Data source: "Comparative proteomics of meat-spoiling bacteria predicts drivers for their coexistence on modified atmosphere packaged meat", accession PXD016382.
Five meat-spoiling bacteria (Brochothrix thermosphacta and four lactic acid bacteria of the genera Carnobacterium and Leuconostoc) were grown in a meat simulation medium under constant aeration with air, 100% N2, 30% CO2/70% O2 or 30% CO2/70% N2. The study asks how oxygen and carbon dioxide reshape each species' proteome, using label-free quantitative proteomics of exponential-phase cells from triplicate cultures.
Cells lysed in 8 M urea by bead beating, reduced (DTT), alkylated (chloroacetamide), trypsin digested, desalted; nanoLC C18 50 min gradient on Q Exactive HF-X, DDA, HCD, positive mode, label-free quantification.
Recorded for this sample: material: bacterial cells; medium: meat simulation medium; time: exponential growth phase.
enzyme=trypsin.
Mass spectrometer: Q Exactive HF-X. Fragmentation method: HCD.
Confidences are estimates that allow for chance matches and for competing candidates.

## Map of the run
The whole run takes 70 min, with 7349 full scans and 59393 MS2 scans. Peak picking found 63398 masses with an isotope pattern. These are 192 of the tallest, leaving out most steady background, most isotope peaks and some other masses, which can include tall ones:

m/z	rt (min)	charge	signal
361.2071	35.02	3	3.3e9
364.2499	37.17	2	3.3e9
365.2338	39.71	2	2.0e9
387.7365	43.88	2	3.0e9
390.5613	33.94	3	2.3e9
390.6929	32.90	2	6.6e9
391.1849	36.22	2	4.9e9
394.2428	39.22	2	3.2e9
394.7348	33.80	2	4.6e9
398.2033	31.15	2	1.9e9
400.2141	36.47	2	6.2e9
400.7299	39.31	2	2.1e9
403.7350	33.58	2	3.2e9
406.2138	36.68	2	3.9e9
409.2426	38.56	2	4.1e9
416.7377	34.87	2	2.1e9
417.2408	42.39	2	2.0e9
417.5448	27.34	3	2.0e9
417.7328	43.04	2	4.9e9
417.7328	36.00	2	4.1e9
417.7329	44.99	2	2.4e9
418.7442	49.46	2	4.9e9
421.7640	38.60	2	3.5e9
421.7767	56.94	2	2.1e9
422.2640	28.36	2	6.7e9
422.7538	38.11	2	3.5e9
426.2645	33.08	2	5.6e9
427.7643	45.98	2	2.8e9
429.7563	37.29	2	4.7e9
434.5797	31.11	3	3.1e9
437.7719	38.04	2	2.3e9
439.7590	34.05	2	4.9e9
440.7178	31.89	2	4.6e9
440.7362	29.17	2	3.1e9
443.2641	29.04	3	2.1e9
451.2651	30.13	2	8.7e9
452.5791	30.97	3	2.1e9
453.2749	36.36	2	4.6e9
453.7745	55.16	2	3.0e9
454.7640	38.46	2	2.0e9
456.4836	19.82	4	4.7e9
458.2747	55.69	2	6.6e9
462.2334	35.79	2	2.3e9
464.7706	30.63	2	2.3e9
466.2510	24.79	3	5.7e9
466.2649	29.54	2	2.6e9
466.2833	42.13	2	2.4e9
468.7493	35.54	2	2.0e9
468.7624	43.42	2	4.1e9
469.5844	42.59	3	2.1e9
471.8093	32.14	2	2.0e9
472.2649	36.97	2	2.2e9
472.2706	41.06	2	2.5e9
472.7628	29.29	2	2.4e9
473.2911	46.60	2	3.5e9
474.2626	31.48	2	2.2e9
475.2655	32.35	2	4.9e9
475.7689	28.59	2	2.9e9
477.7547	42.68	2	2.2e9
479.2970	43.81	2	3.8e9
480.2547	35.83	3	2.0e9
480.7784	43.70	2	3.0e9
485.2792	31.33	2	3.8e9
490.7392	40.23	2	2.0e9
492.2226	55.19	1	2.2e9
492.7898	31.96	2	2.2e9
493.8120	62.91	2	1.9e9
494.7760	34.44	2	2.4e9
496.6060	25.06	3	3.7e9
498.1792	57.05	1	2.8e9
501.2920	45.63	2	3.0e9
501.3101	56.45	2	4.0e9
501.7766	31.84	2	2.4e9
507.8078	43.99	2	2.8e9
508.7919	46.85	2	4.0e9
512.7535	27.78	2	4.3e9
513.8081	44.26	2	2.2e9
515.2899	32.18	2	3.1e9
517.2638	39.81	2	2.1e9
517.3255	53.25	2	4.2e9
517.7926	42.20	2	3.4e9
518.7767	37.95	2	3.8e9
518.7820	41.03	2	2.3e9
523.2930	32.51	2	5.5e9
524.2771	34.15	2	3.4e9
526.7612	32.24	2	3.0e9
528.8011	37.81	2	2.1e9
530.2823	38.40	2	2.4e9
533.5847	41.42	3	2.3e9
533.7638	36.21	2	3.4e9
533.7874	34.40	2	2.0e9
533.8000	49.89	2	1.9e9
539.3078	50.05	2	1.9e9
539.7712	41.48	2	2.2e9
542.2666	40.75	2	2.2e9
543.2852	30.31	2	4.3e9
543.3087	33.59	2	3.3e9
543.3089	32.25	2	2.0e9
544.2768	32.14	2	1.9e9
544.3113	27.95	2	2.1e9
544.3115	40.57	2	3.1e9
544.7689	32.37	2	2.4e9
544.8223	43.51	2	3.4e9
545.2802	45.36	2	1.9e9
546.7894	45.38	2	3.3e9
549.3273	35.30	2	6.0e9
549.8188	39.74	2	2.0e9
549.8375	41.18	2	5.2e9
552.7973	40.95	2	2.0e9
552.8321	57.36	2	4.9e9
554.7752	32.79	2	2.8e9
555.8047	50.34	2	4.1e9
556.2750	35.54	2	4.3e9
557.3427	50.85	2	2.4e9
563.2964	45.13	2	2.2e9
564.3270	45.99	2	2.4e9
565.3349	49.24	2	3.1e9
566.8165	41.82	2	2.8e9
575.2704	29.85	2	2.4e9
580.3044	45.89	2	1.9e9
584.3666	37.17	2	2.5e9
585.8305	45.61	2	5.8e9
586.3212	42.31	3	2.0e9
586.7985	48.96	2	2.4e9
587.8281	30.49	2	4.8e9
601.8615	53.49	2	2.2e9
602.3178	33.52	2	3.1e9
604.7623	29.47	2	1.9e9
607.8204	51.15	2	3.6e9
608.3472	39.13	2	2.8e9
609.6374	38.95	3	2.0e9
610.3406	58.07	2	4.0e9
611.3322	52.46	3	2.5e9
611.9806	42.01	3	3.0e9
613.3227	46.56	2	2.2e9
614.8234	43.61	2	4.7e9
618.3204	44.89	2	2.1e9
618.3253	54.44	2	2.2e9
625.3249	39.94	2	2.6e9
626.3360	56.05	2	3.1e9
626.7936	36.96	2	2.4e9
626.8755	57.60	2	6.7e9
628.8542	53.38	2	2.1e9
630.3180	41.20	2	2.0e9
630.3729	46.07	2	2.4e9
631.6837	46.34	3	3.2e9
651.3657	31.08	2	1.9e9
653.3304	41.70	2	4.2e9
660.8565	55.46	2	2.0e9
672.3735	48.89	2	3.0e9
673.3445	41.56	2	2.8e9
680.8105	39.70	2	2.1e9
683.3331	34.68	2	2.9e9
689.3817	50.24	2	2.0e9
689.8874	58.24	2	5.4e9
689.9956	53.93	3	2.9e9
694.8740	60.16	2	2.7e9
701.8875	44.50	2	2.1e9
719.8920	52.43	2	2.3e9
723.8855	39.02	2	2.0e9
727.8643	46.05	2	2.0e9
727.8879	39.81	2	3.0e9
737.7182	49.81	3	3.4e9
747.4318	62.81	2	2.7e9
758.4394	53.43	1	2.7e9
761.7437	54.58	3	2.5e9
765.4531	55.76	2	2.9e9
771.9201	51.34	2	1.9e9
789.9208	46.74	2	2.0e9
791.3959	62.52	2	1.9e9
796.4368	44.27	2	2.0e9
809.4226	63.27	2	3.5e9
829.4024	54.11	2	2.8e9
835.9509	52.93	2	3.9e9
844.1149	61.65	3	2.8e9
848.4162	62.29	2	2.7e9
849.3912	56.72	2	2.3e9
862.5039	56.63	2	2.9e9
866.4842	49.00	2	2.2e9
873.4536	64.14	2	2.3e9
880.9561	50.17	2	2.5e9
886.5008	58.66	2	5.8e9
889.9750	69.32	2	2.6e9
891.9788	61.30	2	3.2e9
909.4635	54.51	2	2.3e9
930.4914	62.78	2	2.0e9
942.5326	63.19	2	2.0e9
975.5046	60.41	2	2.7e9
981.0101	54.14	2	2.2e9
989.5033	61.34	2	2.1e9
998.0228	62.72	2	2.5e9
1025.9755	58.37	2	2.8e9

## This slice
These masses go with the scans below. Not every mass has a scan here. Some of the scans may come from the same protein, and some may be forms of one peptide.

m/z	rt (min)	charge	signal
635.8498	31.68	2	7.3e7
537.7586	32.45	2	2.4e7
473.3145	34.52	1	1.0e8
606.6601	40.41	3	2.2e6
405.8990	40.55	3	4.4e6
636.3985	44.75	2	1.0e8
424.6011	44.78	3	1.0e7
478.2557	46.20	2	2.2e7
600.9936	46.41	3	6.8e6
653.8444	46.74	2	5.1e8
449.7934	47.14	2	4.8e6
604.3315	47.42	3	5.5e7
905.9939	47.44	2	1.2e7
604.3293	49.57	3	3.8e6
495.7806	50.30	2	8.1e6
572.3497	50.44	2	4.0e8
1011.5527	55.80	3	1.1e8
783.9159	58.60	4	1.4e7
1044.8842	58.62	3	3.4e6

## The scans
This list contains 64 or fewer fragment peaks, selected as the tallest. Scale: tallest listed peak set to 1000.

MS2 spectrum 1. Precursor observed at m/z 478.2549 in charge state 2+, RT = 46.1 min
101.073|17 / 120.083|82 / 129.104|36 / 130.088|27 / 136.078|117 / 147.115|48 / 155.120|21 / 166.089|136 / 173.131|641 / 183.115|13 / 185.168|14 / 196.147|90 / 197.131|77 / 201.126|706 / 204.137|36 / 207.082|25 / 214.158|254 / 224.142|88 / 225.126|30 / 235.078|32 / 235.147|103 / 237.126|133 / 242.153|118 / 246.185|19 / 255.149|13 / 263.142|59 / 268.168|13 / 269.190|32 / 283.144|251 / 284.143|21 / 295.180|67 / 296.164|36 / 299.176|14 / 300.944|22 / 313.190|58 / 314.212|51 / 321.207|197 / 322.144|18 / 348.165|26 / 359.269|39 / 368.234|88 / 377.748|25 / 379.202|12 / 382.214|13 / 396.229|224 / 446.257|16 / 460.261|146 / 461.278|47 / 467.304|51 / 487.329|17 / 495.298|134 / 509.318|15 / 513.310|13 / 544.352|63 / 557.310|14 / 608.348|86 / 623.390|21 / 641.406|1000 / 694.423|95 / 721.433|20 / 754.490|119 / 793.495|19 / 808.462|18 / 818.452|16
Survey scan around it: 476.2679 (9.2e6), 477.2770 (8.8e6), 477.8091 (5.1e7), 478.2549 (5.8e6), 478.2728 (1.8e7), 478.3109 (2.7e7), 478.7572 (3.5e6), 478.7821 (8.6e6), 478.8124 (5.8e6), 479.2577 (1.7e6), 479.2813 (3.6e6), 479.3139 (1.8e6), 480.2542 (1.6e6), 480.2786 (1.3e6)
Top candidate: M(ox)SIFGSIGK (90%)
Protein: Fructose-bisphosphate aldolase class II (C122C_1610, A0ABM9V7V5)
Marked peaks: y1 at 147.115, y2 at 204.137, y5 at 461.278, y6 at 608.348, y7 at 721.433, y8 at 808.462, b2 at 235.078, b3 at 348.165, y1-H2O at 129.104, y1-NH3 at 130.088, y6-NH3^2 at 296.164, a2 at 207.082, p-CH4SO^2 at 446.257, imm. F at 120.083
Probable co-eluting peptide: SLIPGQIVK (2+, m/z 477.81): b2 at 201.126, y2 at 246.185, b3 at 314.212, y3 at 359.269, y4 at 487.329, y5 at 544.352, y6 at 641.406, y7 at 754.490

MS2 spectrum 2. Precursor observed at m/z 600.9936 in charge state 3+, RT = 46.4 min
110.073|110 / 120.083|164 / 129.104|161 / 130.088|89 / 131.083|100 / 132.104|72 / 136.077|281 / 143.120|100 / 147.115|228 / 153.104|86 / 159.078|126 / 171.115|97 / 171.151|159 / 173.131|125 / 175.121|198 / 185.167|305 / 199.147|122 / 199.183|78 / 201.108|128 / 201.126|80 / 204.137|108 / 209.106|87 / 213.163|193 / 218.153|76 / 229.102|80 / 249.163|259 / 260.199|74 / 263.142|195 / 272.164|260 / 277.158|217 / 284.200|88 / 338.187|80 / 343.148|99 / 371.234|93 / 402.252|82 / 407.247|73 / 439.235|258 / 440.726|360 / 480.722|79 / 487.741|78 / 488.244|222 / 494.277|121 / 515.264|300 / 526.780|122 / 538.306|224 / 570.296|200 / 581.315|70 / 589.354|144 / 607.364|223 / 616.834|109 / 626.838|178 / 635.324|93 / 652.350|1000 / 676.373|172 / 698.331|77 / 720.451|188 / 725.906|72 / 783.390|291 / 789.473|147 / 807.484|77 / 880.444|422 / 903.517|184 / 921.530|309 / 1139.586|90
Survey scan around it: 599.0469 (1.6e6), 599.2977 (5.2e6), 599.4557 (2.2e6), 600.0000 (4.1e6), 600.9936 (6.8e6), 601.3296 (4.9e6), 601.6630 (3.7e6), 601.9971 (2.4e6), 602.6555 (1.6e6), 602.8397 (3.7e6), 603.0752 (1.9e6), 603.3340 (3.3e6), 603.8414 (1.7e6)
Top candidate: VVAHSILSNPMNVTYR (99%)
Protein: Acetyltransferase, GNAT family (C122C_0688, A0ABM9V4D2)
Marked peaks: y1 at 175.121, y2 at 338.187, y3 at 439.235, y4 at 538.306, y5 at 652.350, y6 at 783.390, y7 at 880.444, y7^2 at 440.726, b2 at 199.147, b4 at 407.247, b5 at 494.277, b6 at 607.364, b7 at 720.451, b8 at 807.484, b9 at 921.530, y5-NH3 at 635.324, b6-H2O at 589.354, b8-H2O at 789.473, b9-H2O at 903.517, a2 at 171.151, int. VA-CO at 143.120, int. VA at 171.115, int. SI-CO at 173.131, int. PM-CO at 201.108, int. SI at 201.126, int. AH at 209.106, int. PM at 229.102, int. NPM at 343.148, imm. H at 110.073, imm. Y at 136.077

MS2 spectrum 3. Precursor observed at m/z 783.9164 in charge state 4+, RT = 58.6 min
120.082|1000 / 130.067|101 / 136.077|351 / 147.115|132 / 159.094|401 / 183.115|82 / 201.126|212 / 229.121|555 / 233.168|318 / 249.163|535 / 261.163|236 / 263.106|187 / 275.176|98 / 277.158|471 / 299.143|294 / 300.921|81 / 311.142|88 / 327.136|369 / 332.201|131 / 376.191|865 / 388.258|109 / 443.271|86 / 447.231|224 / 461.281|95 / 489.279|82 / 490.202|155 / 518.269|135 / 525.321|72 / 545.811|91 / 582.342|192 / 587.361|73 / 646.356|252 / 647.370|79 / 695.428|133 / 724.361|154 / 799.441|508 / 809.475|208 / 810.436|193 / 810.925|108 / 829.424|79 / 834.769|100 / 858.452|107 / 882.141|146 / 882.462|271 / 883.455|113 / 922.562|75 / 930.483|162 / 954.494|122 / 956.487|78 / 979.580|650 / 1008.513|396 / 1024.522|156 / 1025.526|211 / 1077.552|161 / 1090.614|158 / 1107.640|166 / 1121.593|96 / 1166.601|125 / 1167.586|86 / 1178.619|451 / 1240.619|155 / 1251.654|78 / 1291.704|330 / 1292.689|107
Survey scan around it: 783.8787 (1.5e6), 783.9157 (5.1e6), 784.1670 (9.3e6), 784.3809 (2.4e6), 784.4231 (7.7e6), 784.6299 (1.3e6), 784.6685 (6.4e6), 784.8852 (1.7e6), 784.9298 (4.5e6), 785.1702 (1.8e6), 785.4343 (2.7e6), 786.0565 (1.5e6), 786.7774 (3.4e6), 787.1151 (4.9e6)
Top candidate: IDFLAAGIGNIHGAYPDNWQGLNLGHLQK (99%)
Protein: Fructose-bisphosphate aldolase class II (C122C_1610, A0ABM9V7V5)
Marked peaks: y1 at 147.115, y2 at 275.176, y3 at 388.258, y4 at 525.321, y5 at 582.342, y6 at 695.428, y7 at 809.475, y8 at 922.562, y9 at 979.580, y10 at 1107.640, y11^2 at 647.370, y14^2 at 810.436, y18^2 at 1024.522, y21^2 at 1166.601, y23^2 at 1251.654, y23^3 at 834.769, y24^3 at 858.452, b2 at 229.121, b3 at 376.191, b4 at 489.279, y10-NH3 at 1090.614, y10-NH3^2 at 545.811, y15-NH3^2 at 883.455, a2 at 201.126, a4 at 461.281, int. FL-CO at 233.168, int. FL at 261.163, int. DF at 263.106, int. PDN at 327.136, int. FLA at 332.201, int. DFLA at 447.231, int. YPDN at 490.202, imm. F at 120.082, imm. Y at 136.077, imm. W at 159.094

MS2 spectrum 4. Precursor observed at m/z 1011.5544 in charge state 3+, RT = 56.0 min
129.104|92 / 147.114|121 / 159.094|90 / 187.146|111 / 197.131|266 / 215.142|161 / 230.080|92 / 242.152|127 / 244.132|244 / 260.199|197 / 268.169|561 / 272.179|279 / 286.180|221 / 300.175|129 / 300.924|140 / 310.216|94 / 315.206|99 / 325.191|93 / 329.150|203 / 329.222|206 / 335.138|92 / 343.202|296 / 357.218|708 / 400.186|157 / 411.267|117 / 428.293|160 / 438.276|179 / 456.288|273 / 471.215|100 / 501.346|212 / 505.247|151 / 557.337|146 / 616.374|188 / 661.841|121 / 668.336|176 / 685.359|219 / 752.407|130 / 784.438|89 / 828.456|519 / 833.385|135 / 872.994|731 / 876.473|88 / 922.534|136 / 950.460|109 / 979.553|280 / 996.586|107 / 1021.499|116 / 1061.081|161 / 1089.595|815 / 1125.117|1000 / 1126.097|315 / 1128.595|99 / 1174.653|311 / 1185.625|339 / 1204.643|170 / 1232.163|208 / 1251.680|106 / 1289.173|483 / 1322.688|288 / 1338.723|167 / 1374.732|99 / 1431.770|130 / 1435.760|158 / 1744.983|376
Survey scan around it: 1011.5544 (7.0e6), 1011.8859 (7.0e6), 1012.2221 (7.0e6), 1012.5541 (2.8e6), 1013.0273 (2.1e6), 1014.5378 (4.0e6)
Top candidate: LTAAVNDVAGYNVPIVLHGGSGVPDDQILK (99%)
Protein: Fructose-bisphosphate aldolase class II (C122C_1610, A0ABM9V7V5)
Marked peaks: y1 at 147.114, y2 at 260.199, y3^2 at 187.146, y4 at 501.346, y5 at 616.374, y7 at 828.456, y11 at 1128.595, y12 at 1185.625, y13 at 1322.688, y13^2 at 661.841, y14 at 1435.760, y17 at 1744.983, y17^2 at 872.994, y18^2 at 922.534, y19^2 at 979.553, y20^2 at 1061.081, y21^2 at 1089.595, y22^2 at 1125.117, y23^2 at 1174.653, y24^2 at 1232.163, y25^2 at 1289.173, y26^2 at 1338.723, b2 at 215.142, b3 at 286.180, b4 at 357.218, b5 at 456.288, b7 at 685.359, y1-H2O at 129.104, y5-NH3^2 at 300.175, b2-H2O at 197.131, b3-H2O at 268.169, b5-H2O at 438.276, b7-NH3 at 668.336, a4 at 329.222, a5 at 428.293, int. ND at 230.080, int. QI at 242.152, int. TAA at 244.132, int. VPI at 310.216, int. VND at 329.150, int. GYN at 335.138, int. TAAV at 343.202, int. AVND at 400.186

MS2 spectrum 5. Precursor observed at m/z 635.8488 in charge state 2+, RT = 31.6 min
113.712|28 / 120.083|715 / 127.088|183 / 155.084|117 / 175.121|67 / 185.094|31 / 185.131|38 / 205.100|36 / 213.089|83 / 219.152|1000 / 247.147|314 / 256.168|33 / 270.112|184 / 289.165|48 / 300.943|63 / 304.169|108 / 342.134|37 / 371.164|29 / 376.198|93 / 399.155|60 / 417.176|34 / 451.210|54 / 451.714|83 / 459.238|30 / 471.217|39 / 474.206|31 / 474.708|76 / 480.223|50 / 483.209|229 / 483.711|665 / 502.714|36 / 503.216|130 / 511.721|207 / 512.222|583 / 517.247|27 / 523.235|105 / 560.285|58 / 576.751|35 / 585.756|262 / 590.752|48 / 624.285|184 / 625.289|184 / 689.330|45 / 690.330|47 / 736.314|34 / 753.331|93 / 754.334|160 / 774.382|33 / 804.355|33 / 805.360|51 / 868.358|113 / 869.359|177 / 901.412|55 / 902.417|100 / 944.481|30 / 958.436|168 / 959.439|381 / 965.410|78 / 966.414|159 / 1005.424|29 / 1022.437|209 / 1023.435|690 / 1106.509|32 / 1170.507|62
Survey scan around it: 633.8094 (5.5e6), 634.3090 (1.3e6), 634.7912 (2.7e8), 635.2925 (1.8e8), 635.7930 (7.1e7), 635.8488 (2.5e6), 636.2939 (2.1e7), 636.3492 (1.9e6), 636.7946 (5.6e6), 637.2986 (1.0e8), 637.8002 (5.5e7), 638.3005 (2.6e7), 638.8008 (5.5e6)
Top candidate: no reliable match

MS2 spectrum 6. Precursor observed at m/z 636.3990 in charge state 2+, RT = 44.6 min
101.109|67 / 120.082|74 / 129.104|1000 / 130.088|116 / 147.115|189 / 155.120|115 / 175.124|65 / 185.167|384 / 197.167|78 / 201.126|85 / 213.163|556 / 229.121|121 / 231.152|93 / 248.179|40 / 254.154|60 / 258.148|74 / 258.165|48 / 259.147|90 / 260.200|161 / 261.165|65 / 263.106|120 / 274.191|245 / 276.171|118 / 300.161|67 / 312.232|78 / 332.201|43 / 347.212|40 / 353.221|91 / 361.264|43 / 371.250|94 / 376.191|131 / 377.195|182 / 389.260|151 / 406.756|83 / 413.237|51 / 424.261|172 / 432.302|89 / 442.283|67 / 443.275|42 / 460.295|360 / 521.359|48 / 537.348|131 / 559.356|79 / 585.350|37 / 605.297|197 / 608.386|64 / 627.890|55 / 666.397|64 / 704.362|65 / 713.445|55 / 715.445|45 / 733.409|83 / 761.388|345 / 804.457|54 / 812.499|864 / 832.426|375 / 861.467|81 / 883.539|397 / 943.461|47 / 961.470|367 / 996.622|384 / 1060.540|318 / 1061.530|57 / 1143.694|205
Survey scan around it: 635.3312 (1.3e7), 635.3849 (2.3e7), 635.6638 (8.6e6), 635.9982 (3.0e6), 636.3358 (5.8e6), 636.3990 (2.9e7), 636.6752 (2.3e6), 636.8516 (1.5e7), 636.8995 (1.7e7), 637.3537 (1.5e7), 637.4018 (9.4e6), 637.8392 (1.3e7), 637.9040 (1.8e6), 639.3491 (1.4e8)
Top candidate: KFLAPGVVAIEK (99%)
Protein: Fructose-bisphosphate aldolase class II (C122C_1610, A0ABM9V7V5)
Marked peaks: y1 at 147.115, y5 at 559.356, y7 at 715.445, y11 at 1143.694, b2 at 276.171, b3 at 389.260, b4 at 460.295, b7 at 713.445, b8 at 812.499, b8^2 at 406.756, b9 at 883.539, b10 at 996.622, y1-H2O at 129.104, y1-NH3 at 130.088, y2-H2O at 258.148, b2-H2O at 258.165, b2-NH3 at 259.147, b3-H2O at 371.250, b4-H2O at 442.283, b4-NH3 at 443.275, a1 at 101.109, a2 at 248.179, a3 at 361.264, a4 at 432.302, p-NH3^2 at 627.890, int. PGV at 254.154, int. FLA at 332.201, int. PGVV at 353.221, int. PGVVA at 424.261, int. PGVVAI at 537.348, imm. F at 120.082
Probable co-eluting peptide: VLVEAGVSEDVR (2+, m/z 636.85): b2 at 213.163, y2 at 274.191, b3 at 312.232, y5 at 605.297, y6 at 704.362, y7 at 761.388, y8 at 832.426, y9 at 961.470, y10 at 1060.540

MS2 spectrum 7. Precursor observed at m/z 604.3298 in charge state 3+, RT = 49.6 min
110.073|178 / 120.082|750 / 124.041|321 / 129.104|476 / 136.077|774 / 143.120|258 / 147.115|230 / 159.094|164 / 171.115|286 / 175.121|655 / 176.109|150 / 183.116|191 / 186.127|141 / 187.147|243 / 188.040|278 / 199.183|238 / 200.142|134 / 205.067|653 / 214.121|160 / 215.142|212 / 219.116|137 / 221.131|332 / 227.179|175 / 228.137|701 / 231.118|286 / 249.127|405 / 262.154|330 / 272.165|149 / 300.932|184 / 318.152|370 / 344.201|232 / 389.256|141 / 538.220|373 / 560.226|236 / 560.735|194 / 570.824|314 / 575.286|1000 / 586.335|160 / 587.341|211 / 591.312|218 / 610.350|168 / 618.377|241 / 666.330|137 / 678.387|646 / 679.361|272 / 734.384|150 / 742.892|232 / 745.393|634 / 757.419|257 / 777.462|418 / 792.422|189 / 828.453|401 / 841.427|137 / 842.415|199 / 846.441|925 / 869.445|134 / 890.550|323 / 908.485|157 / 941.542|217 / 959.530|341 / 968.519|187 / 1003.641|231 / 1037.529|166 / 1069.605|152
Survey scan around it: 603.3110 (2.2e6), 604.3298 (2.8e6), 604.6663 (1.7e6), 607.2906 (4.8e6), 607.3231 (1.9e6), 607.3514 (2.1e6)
Top candidate: INVNTEAQLAFHQAVR (99%)
Protein: Fructose-bisphosphate aldolase class II (C122C_1610, A0ABM9V7V5)
Marked peaks: y1 at 175.121, y5 at 610.350, y6 at 757.419, y7 at 828.453, y8 at 941.542, y9 at 1069.605, y10^2 at 570.824, y13^2 at 742.892, y14^2 at 792.422, b2 at 228.137, y13-NH3^2 at 734.384, b10-NH3 at 1037.529, a2 at 200.142, imm. H at 110.073, imm. F at 120.082
Probable co-eluting peptide: GM(ox)IIVPSYLAK (2+, m/z 604.35): y1 at 147.115, b2 at 205.067, b3 at 318.152, y6 at 678.387, y7 at 777.462, y8 at 890.550

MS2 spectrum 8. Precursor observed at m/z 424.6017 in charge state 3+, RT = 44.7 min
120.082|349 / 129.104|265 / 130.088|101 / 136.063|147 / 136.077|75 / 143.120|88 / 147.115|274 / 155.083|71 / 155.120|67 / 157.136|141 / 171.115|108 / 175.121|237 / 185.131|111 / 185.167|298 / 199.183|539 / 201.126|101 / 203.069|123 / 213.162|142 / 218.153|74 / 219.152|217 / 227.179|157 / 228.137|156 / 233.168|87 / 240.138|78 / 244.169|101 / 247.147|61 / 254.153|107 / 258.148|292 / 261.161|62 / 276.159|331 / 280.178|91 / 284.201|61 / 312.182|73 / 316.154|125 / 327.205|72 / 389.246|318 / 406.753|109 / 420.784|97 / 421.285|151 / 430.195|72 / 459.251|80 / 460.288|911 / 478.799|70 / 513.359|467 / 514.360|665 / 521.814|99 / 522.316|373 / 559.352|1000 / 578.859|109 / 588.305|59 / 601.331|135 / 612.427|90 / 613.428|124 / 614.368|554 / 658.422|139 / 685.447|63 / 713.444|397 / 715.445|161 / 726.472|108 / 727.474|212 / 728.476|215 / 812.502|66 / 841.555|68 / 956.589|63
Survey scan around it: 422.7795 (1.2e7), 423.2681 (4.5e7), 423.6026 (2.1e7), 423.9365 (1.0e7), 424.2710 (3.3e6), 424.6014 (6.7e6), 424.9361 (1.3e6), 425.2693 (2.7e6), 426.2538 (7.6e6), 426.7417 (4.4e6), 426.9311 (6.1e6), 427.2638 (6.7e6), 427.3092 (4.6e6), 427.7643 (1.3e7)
The same neutral mass as scan 6, at another charge and at about the same time. The peaks in common include scan 6's b7, b8, b8^2, y1, y5 and y7.
Top candidate: KFLAPGVVAIEK (99%)
Protein: Fructose-bisphosphate aldolase class II (C122C_1610, A0ABM9V7V5)
Marked peaks: y1 at 147.115, y2 at 276.159, y3 at 389.246, y4 at 460.288, y5 at 559.352, y5^2 at 280.178, y6 at 658.422, y7 at 715.445, b6 at 614.368, b7 at 713.444, b8 at 812.502, b8^2 at 406.753, y1-H2O at 129.104, y1-NH3 at 130.088, y2-H2O at 258.148, a7 at 685.447, int. VA-CO at 143.120, int. PG at 155.083, int. LA-CO at 157.136, int. VA at 171.115, int. LA at 185.131, int. FL-CO at 233.168, int. PGV at 254.153, int. FL at 261.161, int. VAI at 284.201, int. GVVA at 327.205, imm. F at 120.082

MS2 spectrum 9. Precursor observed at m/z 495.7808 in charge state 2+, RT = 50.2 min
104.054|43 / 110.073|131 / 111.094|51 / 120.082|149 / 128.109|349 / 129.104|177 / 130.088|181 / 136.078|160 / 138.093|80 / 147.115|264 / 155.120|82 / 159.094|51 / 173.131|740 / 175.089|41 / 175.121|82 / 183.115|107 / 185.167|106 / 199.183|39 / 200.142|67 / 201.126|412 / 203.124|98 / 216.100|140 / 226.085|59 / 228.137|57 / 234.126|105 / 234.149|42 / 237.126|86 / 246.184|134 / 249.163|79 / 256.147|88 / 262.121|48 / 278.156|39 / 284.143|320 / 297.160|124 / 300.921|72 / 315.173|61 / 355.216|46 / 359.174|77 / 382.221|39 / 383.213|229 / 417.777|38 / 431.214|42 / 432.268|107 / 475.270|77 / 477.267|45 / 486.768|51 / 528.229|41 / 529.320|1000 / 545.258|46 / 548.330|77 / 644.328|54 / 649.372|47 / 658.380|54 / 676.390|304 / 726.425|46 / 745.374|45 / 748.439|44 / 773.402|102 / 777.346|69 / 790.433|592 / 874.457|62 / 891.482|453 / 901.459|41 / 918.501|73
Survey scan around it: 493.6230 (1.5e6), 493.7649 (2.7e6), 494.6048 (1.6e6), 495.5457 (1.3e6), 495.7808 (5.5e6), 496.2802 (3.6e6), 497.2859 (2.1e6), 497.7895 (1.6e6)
Top candidate: VTNFPWVK (99%)
Protein: Acetyltransferase, GNAT family (C122C_0688, A0ABM9V4D2)
Marked peaks: y1 at 147.115, y2 at 246.184, y3 at 432.268, y4 at 529.320, y5 at 676.390, y6 at 790.433, y7 at 891.482, b2 at 201.126, b3 at 315.173, b6 at 745.374, y1-H2O at 129.104, y1-NH3 at 130.088, y6-NH3 at 773.402, y7-NH3 at 874.457, b2-H2O at 183.115, b3-H2O at 297.160, a2 at 173.131, int. TN at 216.100, int. NF-CO at 234.126, int. PW-CO at 256.147, int. NF at 262.121, int. PW at 284.143, int. NFP at 359.174, int. PWV at 383.213, int. FPW at 431.214, int. NFPW at 545.258, imm. F at 120.082, imm. W at 159.094

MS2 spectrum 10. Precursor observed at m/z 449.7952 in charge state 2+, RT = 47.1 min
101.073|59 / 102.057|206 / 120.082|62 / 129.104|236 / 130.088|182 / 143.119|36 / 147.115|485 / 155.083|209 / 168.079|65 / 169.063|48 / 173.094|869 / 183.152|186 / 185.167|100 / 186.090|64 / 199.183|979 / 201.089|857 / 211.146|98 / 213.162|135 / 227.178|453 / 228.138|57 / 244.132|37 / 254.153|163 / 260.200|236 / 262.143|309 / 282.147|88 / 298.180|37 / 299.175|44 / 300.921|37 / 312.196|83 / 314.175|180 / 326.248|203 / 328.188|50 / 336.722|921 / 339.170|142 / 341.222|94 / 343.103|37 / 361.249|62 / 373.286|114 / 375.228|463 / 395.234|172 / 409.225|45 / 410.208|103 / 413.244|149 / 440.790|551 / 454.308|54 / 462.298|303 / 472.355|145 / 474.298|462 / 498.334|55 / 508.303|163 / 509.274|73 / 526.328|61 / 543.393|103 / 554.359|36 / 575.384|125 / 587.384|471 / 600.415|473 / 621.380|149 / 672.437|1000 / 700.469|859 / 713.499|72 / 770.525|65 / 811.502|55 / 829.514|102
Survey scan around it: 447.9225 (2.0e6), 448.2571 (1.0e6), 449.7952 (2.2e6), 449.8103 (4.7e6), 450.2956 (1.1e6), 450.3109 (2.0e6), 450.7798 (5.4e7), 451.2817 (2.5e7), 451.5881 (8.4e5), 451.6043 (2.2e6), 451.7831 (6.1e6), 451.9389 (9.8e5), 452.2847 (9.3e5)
Top candidate: QGIGAVLLK (99%)
Protein: Acetyltransferase, GNAT family (C122C_0688, A0ABM9V4D2)
Marked peaks: y1 at 147.115, y2 at 260.200, y3 at 373.286, y4 at 472.355, y5 at 543.393, y6 at 600.415, y7 at 713.499, y8 at 770.525, b2 at 186.090, b3 at 299.175, y1-H2O at 129.104, y1-NH3 at 130.088, b2-H2O at 168.079, b2-NH3 at 169.063, b3-NH3 at 282.147, b4-NH3 at 339.170, b5-H2O at 409.225, b5-NH3 at 410.208, b6-NH3 at 509.274, b7-H2O at 621.380, a1 at 101.073, p-H2O^2 at 440.790, int. GIG at 228.138, int. VLL at 326.248, int. IGAV at 341.222
Probable co-eluting peptide: AELLVLDK (2+, m/z 450.78): b2 at 201.089, y2 at 262.143, b3 at 314.175, y3 at 375.228, y4 at 474.298, b5 at 526.328, y5 at 587.384, y6 at 700.469, y7 at 829.514

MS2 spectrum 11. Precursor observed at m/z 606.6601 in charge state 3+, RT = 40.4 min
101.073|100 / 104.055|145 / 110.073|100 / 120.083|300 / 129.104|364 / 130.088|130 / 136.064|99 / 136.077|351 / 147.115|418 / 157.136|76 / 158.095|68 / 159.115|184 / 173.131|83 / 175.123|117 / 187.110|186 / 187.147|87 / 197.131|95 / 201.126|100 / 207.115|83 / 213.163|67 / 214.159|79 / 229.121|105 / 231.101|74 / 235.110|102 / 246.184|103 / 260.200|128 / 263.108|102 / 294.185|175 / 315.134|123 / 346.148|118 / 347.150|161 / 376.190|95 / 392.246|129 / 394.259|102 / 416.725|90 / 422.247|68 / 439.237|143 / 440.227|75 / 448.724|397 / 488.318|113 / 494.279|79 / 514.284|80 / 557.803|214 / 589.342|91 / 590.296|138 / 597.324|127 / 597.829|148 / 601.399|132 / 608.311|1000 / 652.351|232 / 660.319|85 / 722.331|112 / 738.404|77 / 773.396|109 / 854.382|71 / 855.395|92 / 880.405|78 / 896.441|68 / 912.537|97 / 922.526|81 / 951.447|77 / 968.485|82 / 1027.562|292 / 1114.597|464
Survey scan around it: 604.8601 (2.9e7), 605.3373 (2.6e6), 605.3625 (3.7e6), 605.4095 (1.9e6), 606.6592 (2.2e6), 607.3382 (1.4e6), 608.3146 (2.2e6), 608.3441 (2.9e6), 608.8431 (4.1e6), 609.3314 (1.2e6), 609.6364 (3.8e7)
Top candidate: VVAHSILSNPM(ox)NVTYR as its M+1 isotope (65%)
Protein: Acetyltransferase, GNAT family (C122C_0688, A0ABM9V4D2), if the peptide is right
Marked peaks: y1 at 175.123, y3 at 439.237, y5 at 652.351, y7 at 896.441, y7^2 at 448.724, b5 at 494.279, y1-NH3 at 158.095, y7-CH4SO^2 at 416.725, imm. M at 104.055, imm. H at 110.073, imm. Y at 136.077

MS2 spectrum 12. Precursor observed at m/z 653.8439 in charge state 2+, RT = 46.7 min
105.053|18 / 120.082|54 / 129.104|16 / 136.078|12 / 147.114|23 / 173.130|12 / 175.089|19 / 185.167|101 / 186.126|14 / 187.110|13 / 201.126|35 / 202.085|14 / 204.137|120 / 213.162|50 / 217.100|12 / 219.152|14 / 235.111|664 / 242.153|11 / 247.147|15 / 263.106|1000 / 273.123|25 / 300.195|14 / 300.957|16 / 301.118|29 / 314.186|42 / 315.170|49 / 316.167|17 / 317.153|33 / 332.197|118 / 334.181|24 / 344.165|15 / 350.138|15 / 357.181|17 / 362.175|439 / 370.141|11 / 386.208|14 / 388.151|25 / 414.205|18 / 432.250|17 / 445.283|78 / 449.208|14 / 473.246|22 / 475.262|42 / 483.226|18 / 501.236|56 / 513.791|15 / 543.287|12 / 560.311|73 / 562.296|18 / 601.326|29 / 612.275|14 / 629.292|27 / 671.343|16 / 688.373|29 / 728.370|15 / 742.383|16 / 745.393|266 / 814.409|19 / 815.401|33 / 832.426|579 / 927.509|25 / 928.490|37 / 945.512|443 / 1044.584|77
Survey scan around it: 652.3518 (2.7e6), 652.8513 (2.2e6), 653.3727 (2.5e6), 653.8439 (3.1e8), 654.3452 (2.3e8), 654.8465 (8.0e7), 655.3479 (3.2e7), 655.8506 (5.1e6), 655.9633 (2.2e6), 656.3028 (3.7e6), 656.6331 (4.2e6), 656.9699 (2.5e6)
Top candidate: DFVLSGQDLQGK (99%)
Protein: Fructose-bisphosphate aldolase class II (C122C_1610, A0ABM9V7V5)
Marked peaks: y1 at 147.114, y2 at 204.137, y3 at 332.197, y4 at 445.283, y5 at 560.311, y6 at 688.373, y7 at 745.393, y8 at 832.426, y9 at 945.512, y10 at 1044.584, b2 at 263.106, b3 at 362.175, b4 at 475.262, b5 at 562.296, y1-H2O at 129.104, y2-H2O at 186.126, y2-NH3 at 187.110, y3-H2O at 314.186, y3-NH3 at 315.170, y5-NH3 at 543.287, y6-NH3 at 671.343, y7-NH3 at 728.370, y8-H2O at 814.409, y8-NH3 at 815.401, y9-H2O at 927.509, y9-NH3 at 928.490, y10-H2O^2 at 513.791, b3-H2O at 344.165, a2 at 235.111, a3 at 334.181, int. LS-CO at 173.130, int. VL-CO at 185.167, int. LS at 201.126, int. VL at 213.162, int. FV-CO at 219.152, int. LQ at 242.153, int. FV at 247.147, int. SGQ at 273.123, int. VLS at 300.195, int. GQD at 301.118, int. QDL at 357.181, int. LSGQ at 386.208, int. SGQD at 388.151, int. GQDL at 414.205, imm. F at 120.082

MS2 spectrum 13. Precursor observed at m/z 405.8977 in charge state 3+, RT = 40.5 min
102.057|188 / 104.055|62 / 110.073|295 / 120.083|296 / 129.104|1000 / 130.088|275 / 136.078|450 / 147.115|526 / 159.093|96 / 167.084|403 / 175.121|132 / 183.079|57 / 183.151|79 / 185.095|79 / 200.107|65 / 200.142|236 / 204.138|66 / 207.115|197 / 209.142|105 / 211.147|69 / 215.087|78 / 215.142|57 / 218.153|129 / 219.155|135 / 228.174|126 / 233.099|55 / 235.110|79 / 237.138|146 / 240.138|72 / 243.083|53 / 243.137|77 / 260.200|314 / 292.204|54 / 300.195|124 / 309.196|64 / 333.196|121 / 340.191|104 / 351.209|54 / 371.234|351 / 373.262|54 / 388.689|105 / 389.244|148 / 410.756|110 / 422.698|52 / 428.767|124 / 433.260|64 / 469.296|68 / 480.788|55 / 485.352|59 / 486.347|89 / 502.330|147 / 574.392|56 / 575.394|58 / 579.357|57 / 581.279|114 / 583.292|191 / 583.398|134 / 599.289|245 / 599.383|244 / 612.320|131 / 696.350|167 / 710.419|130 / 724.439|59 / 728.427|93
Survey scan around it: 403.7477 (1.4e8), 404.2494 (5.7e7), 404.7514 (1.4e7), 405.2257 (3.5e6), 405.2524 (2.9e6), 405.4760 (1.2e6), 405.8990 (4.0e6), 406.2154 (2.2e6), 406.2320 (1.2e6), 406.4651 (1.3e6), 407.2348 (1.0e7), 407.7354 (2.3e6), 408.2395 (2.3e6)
Top candidate: EMVKEPLELK (99%)
Protein: Acetyltransferase, GNAT family (C122C_0688, A0ABM9V4D2)
Marked peaks: y1 at 147.115, y2 at 260.200, y3 at 389.244, y4 at 502.330, y5 at 599.383, y5^2 at 300.195, y6 at 728.427, y7^2 at 428.767, y1-H2O at 129.104, y1-NH3 at 130.088, y3-H2O at 371.234, y6-H2O at 710.419, y8-H2O^2 at 469.296, b2-H2O at 243.083, b5-H2O at 599.289, b6-H2O at 696.350, a1 at 102.057, a2 at 233.099, int. EPL at 340.191, imm. M at 104.055

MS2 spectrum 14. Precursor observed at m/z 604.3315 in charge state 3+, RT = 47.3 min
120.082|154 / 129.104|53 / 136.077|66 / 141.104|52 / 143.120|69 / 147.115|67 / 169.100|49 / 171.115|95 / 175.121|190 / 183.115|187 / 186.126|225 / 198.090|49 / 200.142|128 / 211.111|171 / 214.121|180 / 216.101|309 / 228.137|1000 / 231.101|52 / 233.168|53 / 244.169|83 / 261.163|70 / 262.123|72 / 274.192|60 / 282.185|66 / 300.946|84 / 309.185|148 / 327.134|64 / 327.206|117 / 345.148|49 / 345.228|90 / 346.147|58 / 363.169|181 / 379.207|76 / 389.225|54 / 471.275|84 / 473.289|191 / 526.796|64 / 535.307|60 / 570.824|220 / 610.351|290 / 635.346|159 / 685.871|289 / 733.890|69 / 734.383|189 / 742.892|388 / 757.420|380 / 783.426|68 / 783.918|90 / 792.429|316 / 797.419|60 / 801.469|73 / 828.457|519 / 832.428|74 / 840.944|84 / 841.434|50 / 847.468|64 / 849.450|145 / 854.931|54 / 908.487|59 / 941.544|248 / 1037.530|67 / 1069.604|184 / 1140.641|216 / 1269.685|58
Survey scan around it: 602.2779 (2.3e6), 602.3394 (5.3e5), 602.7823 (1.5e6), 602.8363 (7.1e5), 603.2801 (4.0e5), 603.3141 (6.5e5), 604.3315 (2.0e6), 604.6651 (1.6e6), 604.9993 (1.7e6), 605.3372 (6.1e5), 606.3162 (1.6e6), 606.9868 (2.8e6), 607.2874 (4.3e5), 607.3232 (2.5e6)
Same precursor as scan 7, but 2 min earlier. The peaks in common include scan 7's y5, y6, y7, y8, y9, y10^2, y13^2 and y14^2.
Top candidate: INVNTEAQLAFHQAVR (99%)
Protein: Fructose-bisphosphate aldolase class II (C122C_1610, A0ABM9V7V5)
Marked peaks: y1 at 175.121, y2 at 274.192, y3 at 345.228, y4 at 473.289, y5 at 610.351, y6 at 757.420, y7 at 828.457, y8 at 941.544, y8^2 at 471.275, y9 at 1069.604, y9^2 at 535.307, y10 at 1140.641, y10^2 at 570.824, y11 at 1269.685, y11^2 at 635.346, y12^2 at 685.871, y13^2 at 742.892, y14^2 at 792.429, y15^2 at 849.450, b2 at 228.137, b3 at 327.206, y9-NH3^2 at 526.796, y13-H2O^2 at 733.890, y13-NH3^2 at 734.383, y14-H2O^2 at 783.426, y14-NH3^2 at 783.918, y15-NH3^2 at 840.944, b2-NH3 at 211.111, b10-NH3 at 1037.530, a2 at 200.142, int. AV-CO at 143.120, int. AV at 171.115, int. NV-CO at 186.126, int. NT-H2O at 198.090, int. NV at 214.121, int. NT at 216.101, int. TE at 231.101, imm. F at 120.082

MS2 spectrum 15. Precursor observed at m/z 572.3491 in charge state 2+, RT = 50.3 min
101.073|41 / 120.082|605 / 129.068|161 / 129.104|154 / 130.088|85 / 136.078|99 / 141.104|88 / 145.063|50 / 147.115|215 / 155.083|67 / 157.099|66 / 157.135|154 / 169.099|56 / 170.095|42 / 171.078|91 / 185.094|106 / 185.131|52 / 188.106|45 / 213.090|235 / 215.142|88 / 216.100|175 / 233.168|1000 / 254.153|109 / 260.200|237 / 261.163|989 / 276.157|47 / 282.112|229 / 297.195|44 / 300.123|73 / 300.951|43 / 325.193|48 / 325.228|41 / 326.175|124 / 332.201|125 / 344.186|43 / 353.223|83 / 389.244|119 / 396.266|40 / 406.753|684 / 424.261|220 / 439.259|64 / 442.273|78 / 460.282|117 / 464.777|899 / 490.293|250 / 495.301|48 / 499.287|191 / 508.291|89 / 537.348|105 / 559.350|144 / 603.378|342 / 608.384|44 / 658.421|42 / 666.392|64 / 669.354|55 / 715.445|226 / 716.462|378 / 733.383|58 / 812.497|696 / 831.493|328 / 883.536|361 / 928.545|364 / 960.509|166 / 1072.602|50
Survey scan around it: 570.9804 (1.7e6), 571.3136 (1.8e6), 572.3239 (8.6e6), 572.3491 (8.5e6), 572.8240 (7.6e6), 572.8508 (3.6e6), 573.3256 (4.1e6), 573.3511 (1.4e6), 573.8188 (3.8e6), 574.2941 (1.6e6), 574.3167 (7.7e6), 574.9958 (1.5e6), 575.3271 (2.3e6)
Compared with scan 8, this peptide measures about 128.10 Da lighter. Shared peaks include that scan's y1, y2, y3, y4, y5, y6 and y7.
Top candidate: FLAPGVVAIEK (99%)
Protein: Fructose-bisphosphate aldolase class II (C122C_1610, A0ABM9V7V5)
Marked peaks: y1 at 147.115, y2 at 276.157, y3 at 389.244, y4 at 460.282, y5 at 559.350, y6 at 658.421, y7 at 715.445, y8 at 812.497, y8^2 at 406.753, y9 at 883.536, y9^2 at 442.273, b2 at 261.163, b3 at 332.201, y1-H2O at 129.104, y1-NH3 at 130.088, a2 at 233.168, int. AP-CO at 141.104, int. PG at 155.083, int. GV at 157.099, int. LA-CO at 157.135, int. AP at 169.099, int. LA at 185.131, int. PGV at 254.153, int. APGV at 325.193, int. PGVV at 353.223, int. PGVVA at 424.261, int. PGVVAI at 537.348, imm. F at 120.082
Probable co-eluting peptide: AGSPDILTELK (2+, m/z 572.33): b2 at 129.068, b3 at 216.100, y2 at 260.200, y4 at 490.293, y5 at 603.378, y6 at 716.462, y7 at 831.493, y8 at 928.545, y10 at 1072.602

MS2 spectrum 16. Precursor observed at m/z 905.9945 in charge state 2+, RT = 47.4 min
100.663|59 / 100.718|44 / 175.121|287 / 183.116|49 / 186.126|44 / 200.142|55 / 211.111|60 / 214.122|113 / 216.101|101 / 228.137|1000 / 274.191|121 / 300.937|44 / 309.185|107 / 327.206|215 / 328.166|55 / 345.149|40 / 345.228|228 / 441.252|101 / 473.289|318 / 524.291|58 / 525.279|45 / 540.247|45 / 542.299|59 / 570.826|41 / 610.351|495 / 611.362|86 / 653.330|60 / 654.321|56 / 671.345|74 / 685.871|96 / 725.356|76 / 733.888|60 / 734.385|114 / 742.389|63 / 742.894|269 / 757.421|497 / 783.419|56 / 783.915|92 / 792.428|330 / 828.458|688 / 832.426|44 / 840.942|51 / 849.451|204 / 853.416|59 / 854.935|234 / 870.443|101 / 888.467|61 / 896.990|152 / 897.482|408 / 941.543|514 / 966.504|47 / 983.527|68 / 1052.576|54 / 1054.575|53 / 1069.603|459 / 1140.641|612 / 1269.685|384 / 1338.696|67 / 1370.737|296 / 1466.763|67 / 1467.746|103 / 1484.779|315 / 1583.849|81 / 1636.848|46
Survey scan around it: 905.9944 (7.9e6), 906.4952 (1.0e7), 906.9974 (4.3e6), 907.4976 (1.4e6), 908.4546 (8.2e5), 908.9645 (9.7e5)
Same neutral mass as scan 14, in a different charge state and at about the same time. Shared peaks include scan 14's y9, y10, y10^2, y11, y12^2, y13^2, y14^2 and y15^2.
Top candidate: INVNTEAQLAFHQAVR (99%)
Protein: Fructose-bisphosphate aldolase class II (C122C_1610, A0ABM9V7V5)
Marked peaks: y1 at 175.121, y2 at 274.191, y3 at 345.228, y4 at 473.289, y5 at 610.351, y6 at 757.421, y7 at 828.458, y8 at 941.543, y9 at 1069.603, y10 at 1140.641, y10^2 at 570.826, y11 at 1269.685, y12 at 1370.737, y12^2 at 685.871, y13 at 1484.779, y13^2 at 742.894, y14 at 1583.849, y14^2 at 792.428, y15^2 at 849.451, b2 at 228.137, b3 at 327.206, b4 at 441.252, b5 at 542.299, b6 at 671.345, b7 at 742.389, b8 at 870.443, b9 at 983.527, b10 at 1054.575, b12 at 1338.696, b13 at 1466.763, y9-NH3 at 1052.576, y13-NH3 at 1467.746, y13-H2O^2 at 733.888, y13-NH3^2 at 734.385, y14-H2O^2 at 783.419, y14-NH3^2 at 783.915, y15-NH3^2 at 840.942, b2-NH3 at 211.111, b5-H2O at 524.291, b5-NH3 at 525.279, b6-H2O at 653.330, b6-NH3 at 654.321, b7-NH3 at 725.356, b8-NH3 at 853.416, b9-NH3 at 966.504, a2 at 200.142, p-H2O^2 at 896.990, p-NH3^2 at 897.482, int. NV-CO at 186.126, int. NV at 214.122, int. NT at 216.101, int. NVN at 328.166

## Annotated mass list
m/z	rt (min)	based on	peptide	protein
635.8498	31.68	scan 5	no label	-
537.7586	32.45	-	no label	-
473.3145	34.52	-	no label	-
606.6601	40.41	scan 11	VVAHSILSNPM(ox)NVTYR as its M+1 isotope (uncertain)	Acetyltransferase, GNAT family (A0ABM9V4D2), if the peptide is right
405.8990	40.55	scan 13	EMVKEPLELK	Acetyltransferase, GNAT family (A0ABM9V4D2)
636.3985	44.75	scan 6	KFLAPGVVAIEK	Fructose-bisphosphate aldolase class II (A0ABM9V7V5)
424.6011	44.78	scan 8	KFLAPGVVAIEK	Fructose-bisphosphate aldolase class II (A0ABM9V7V5)
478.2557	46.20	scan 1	M(ox)SIFGSIGK	Fructose-bisphosphate aldolase class II (A0ABM9V7V5)
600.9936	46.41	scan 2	VVAHSILSNPMNVTYR	Acetyltransferase, GNAT family (A0ABM9V4D2)
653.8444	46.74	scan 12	DFVLSGQDLQGK	Fructose-bisphosphate aldolase class II (A0ABM9V7V5)
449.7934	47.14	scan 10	QGIGAVLLK	Acetyltransferase, GNAT family (A0ABM9V4D2)
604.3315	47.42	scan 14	INVNTEAQLAFHQAVR	Fructose-bisphosphate aldolase class II (A0ABM9V7V5)
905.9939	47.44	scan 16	INVNTEAQLAFHQAVR	Fructose-bisphosphate aldolase class II (A0ABM9V7V5)
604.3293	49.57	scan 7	INVNTEAQLAFHQAVR	Fructose-bisphosphate aldolase class II (A0ABM9V7V5)
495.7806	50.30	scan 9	VTNFPWVK	Acetyltransferase, GNAT family (A0ABM9V4D2)
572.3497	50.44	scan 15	FLAPGVVAIEK	Fructose-bisphosphate aldolase class II (A0ABM9V7V5)
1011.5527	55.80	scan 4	LTAAVNDVAGYNVPIVLHGGSGVPDDQILK	Fructose-bisphosphate aldolase class II (A0ABM9V7V5)
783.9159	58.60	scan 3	IDFLAAGIGNIHGAYPDNWQGLNLGHLQK	Fructose-bisphosphate aldolase class II (A0ABM9V7V5)
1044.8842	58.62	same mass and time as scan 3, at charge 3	IDFLAAGIGNIHGAYPDNWQGLNLGHLQK	Fructose-bisphosphate aldolase class II (A0ABM9V7V5)

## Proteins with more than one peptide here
- Scans 1, 3, 4, 6, 7, 8, 12, 14, 15 and 16: 7 peptides of Fructose-bisphosphate aldolase class II (C122C_1610, A0ABM9V7V5). These scans cover residues 167-225, 234-261, 267-278 and 284-292 of its 295 residues.
- Scans 2, 9, 10 and 13: 4 peptides of Acetyltransferase, GNAT family (C122C_0688, A0ABM9V4D2). These scans cover residues 35-42, 92-100, 104-113 and 132-147 of its 152 residues. Scan 11 may belong here too.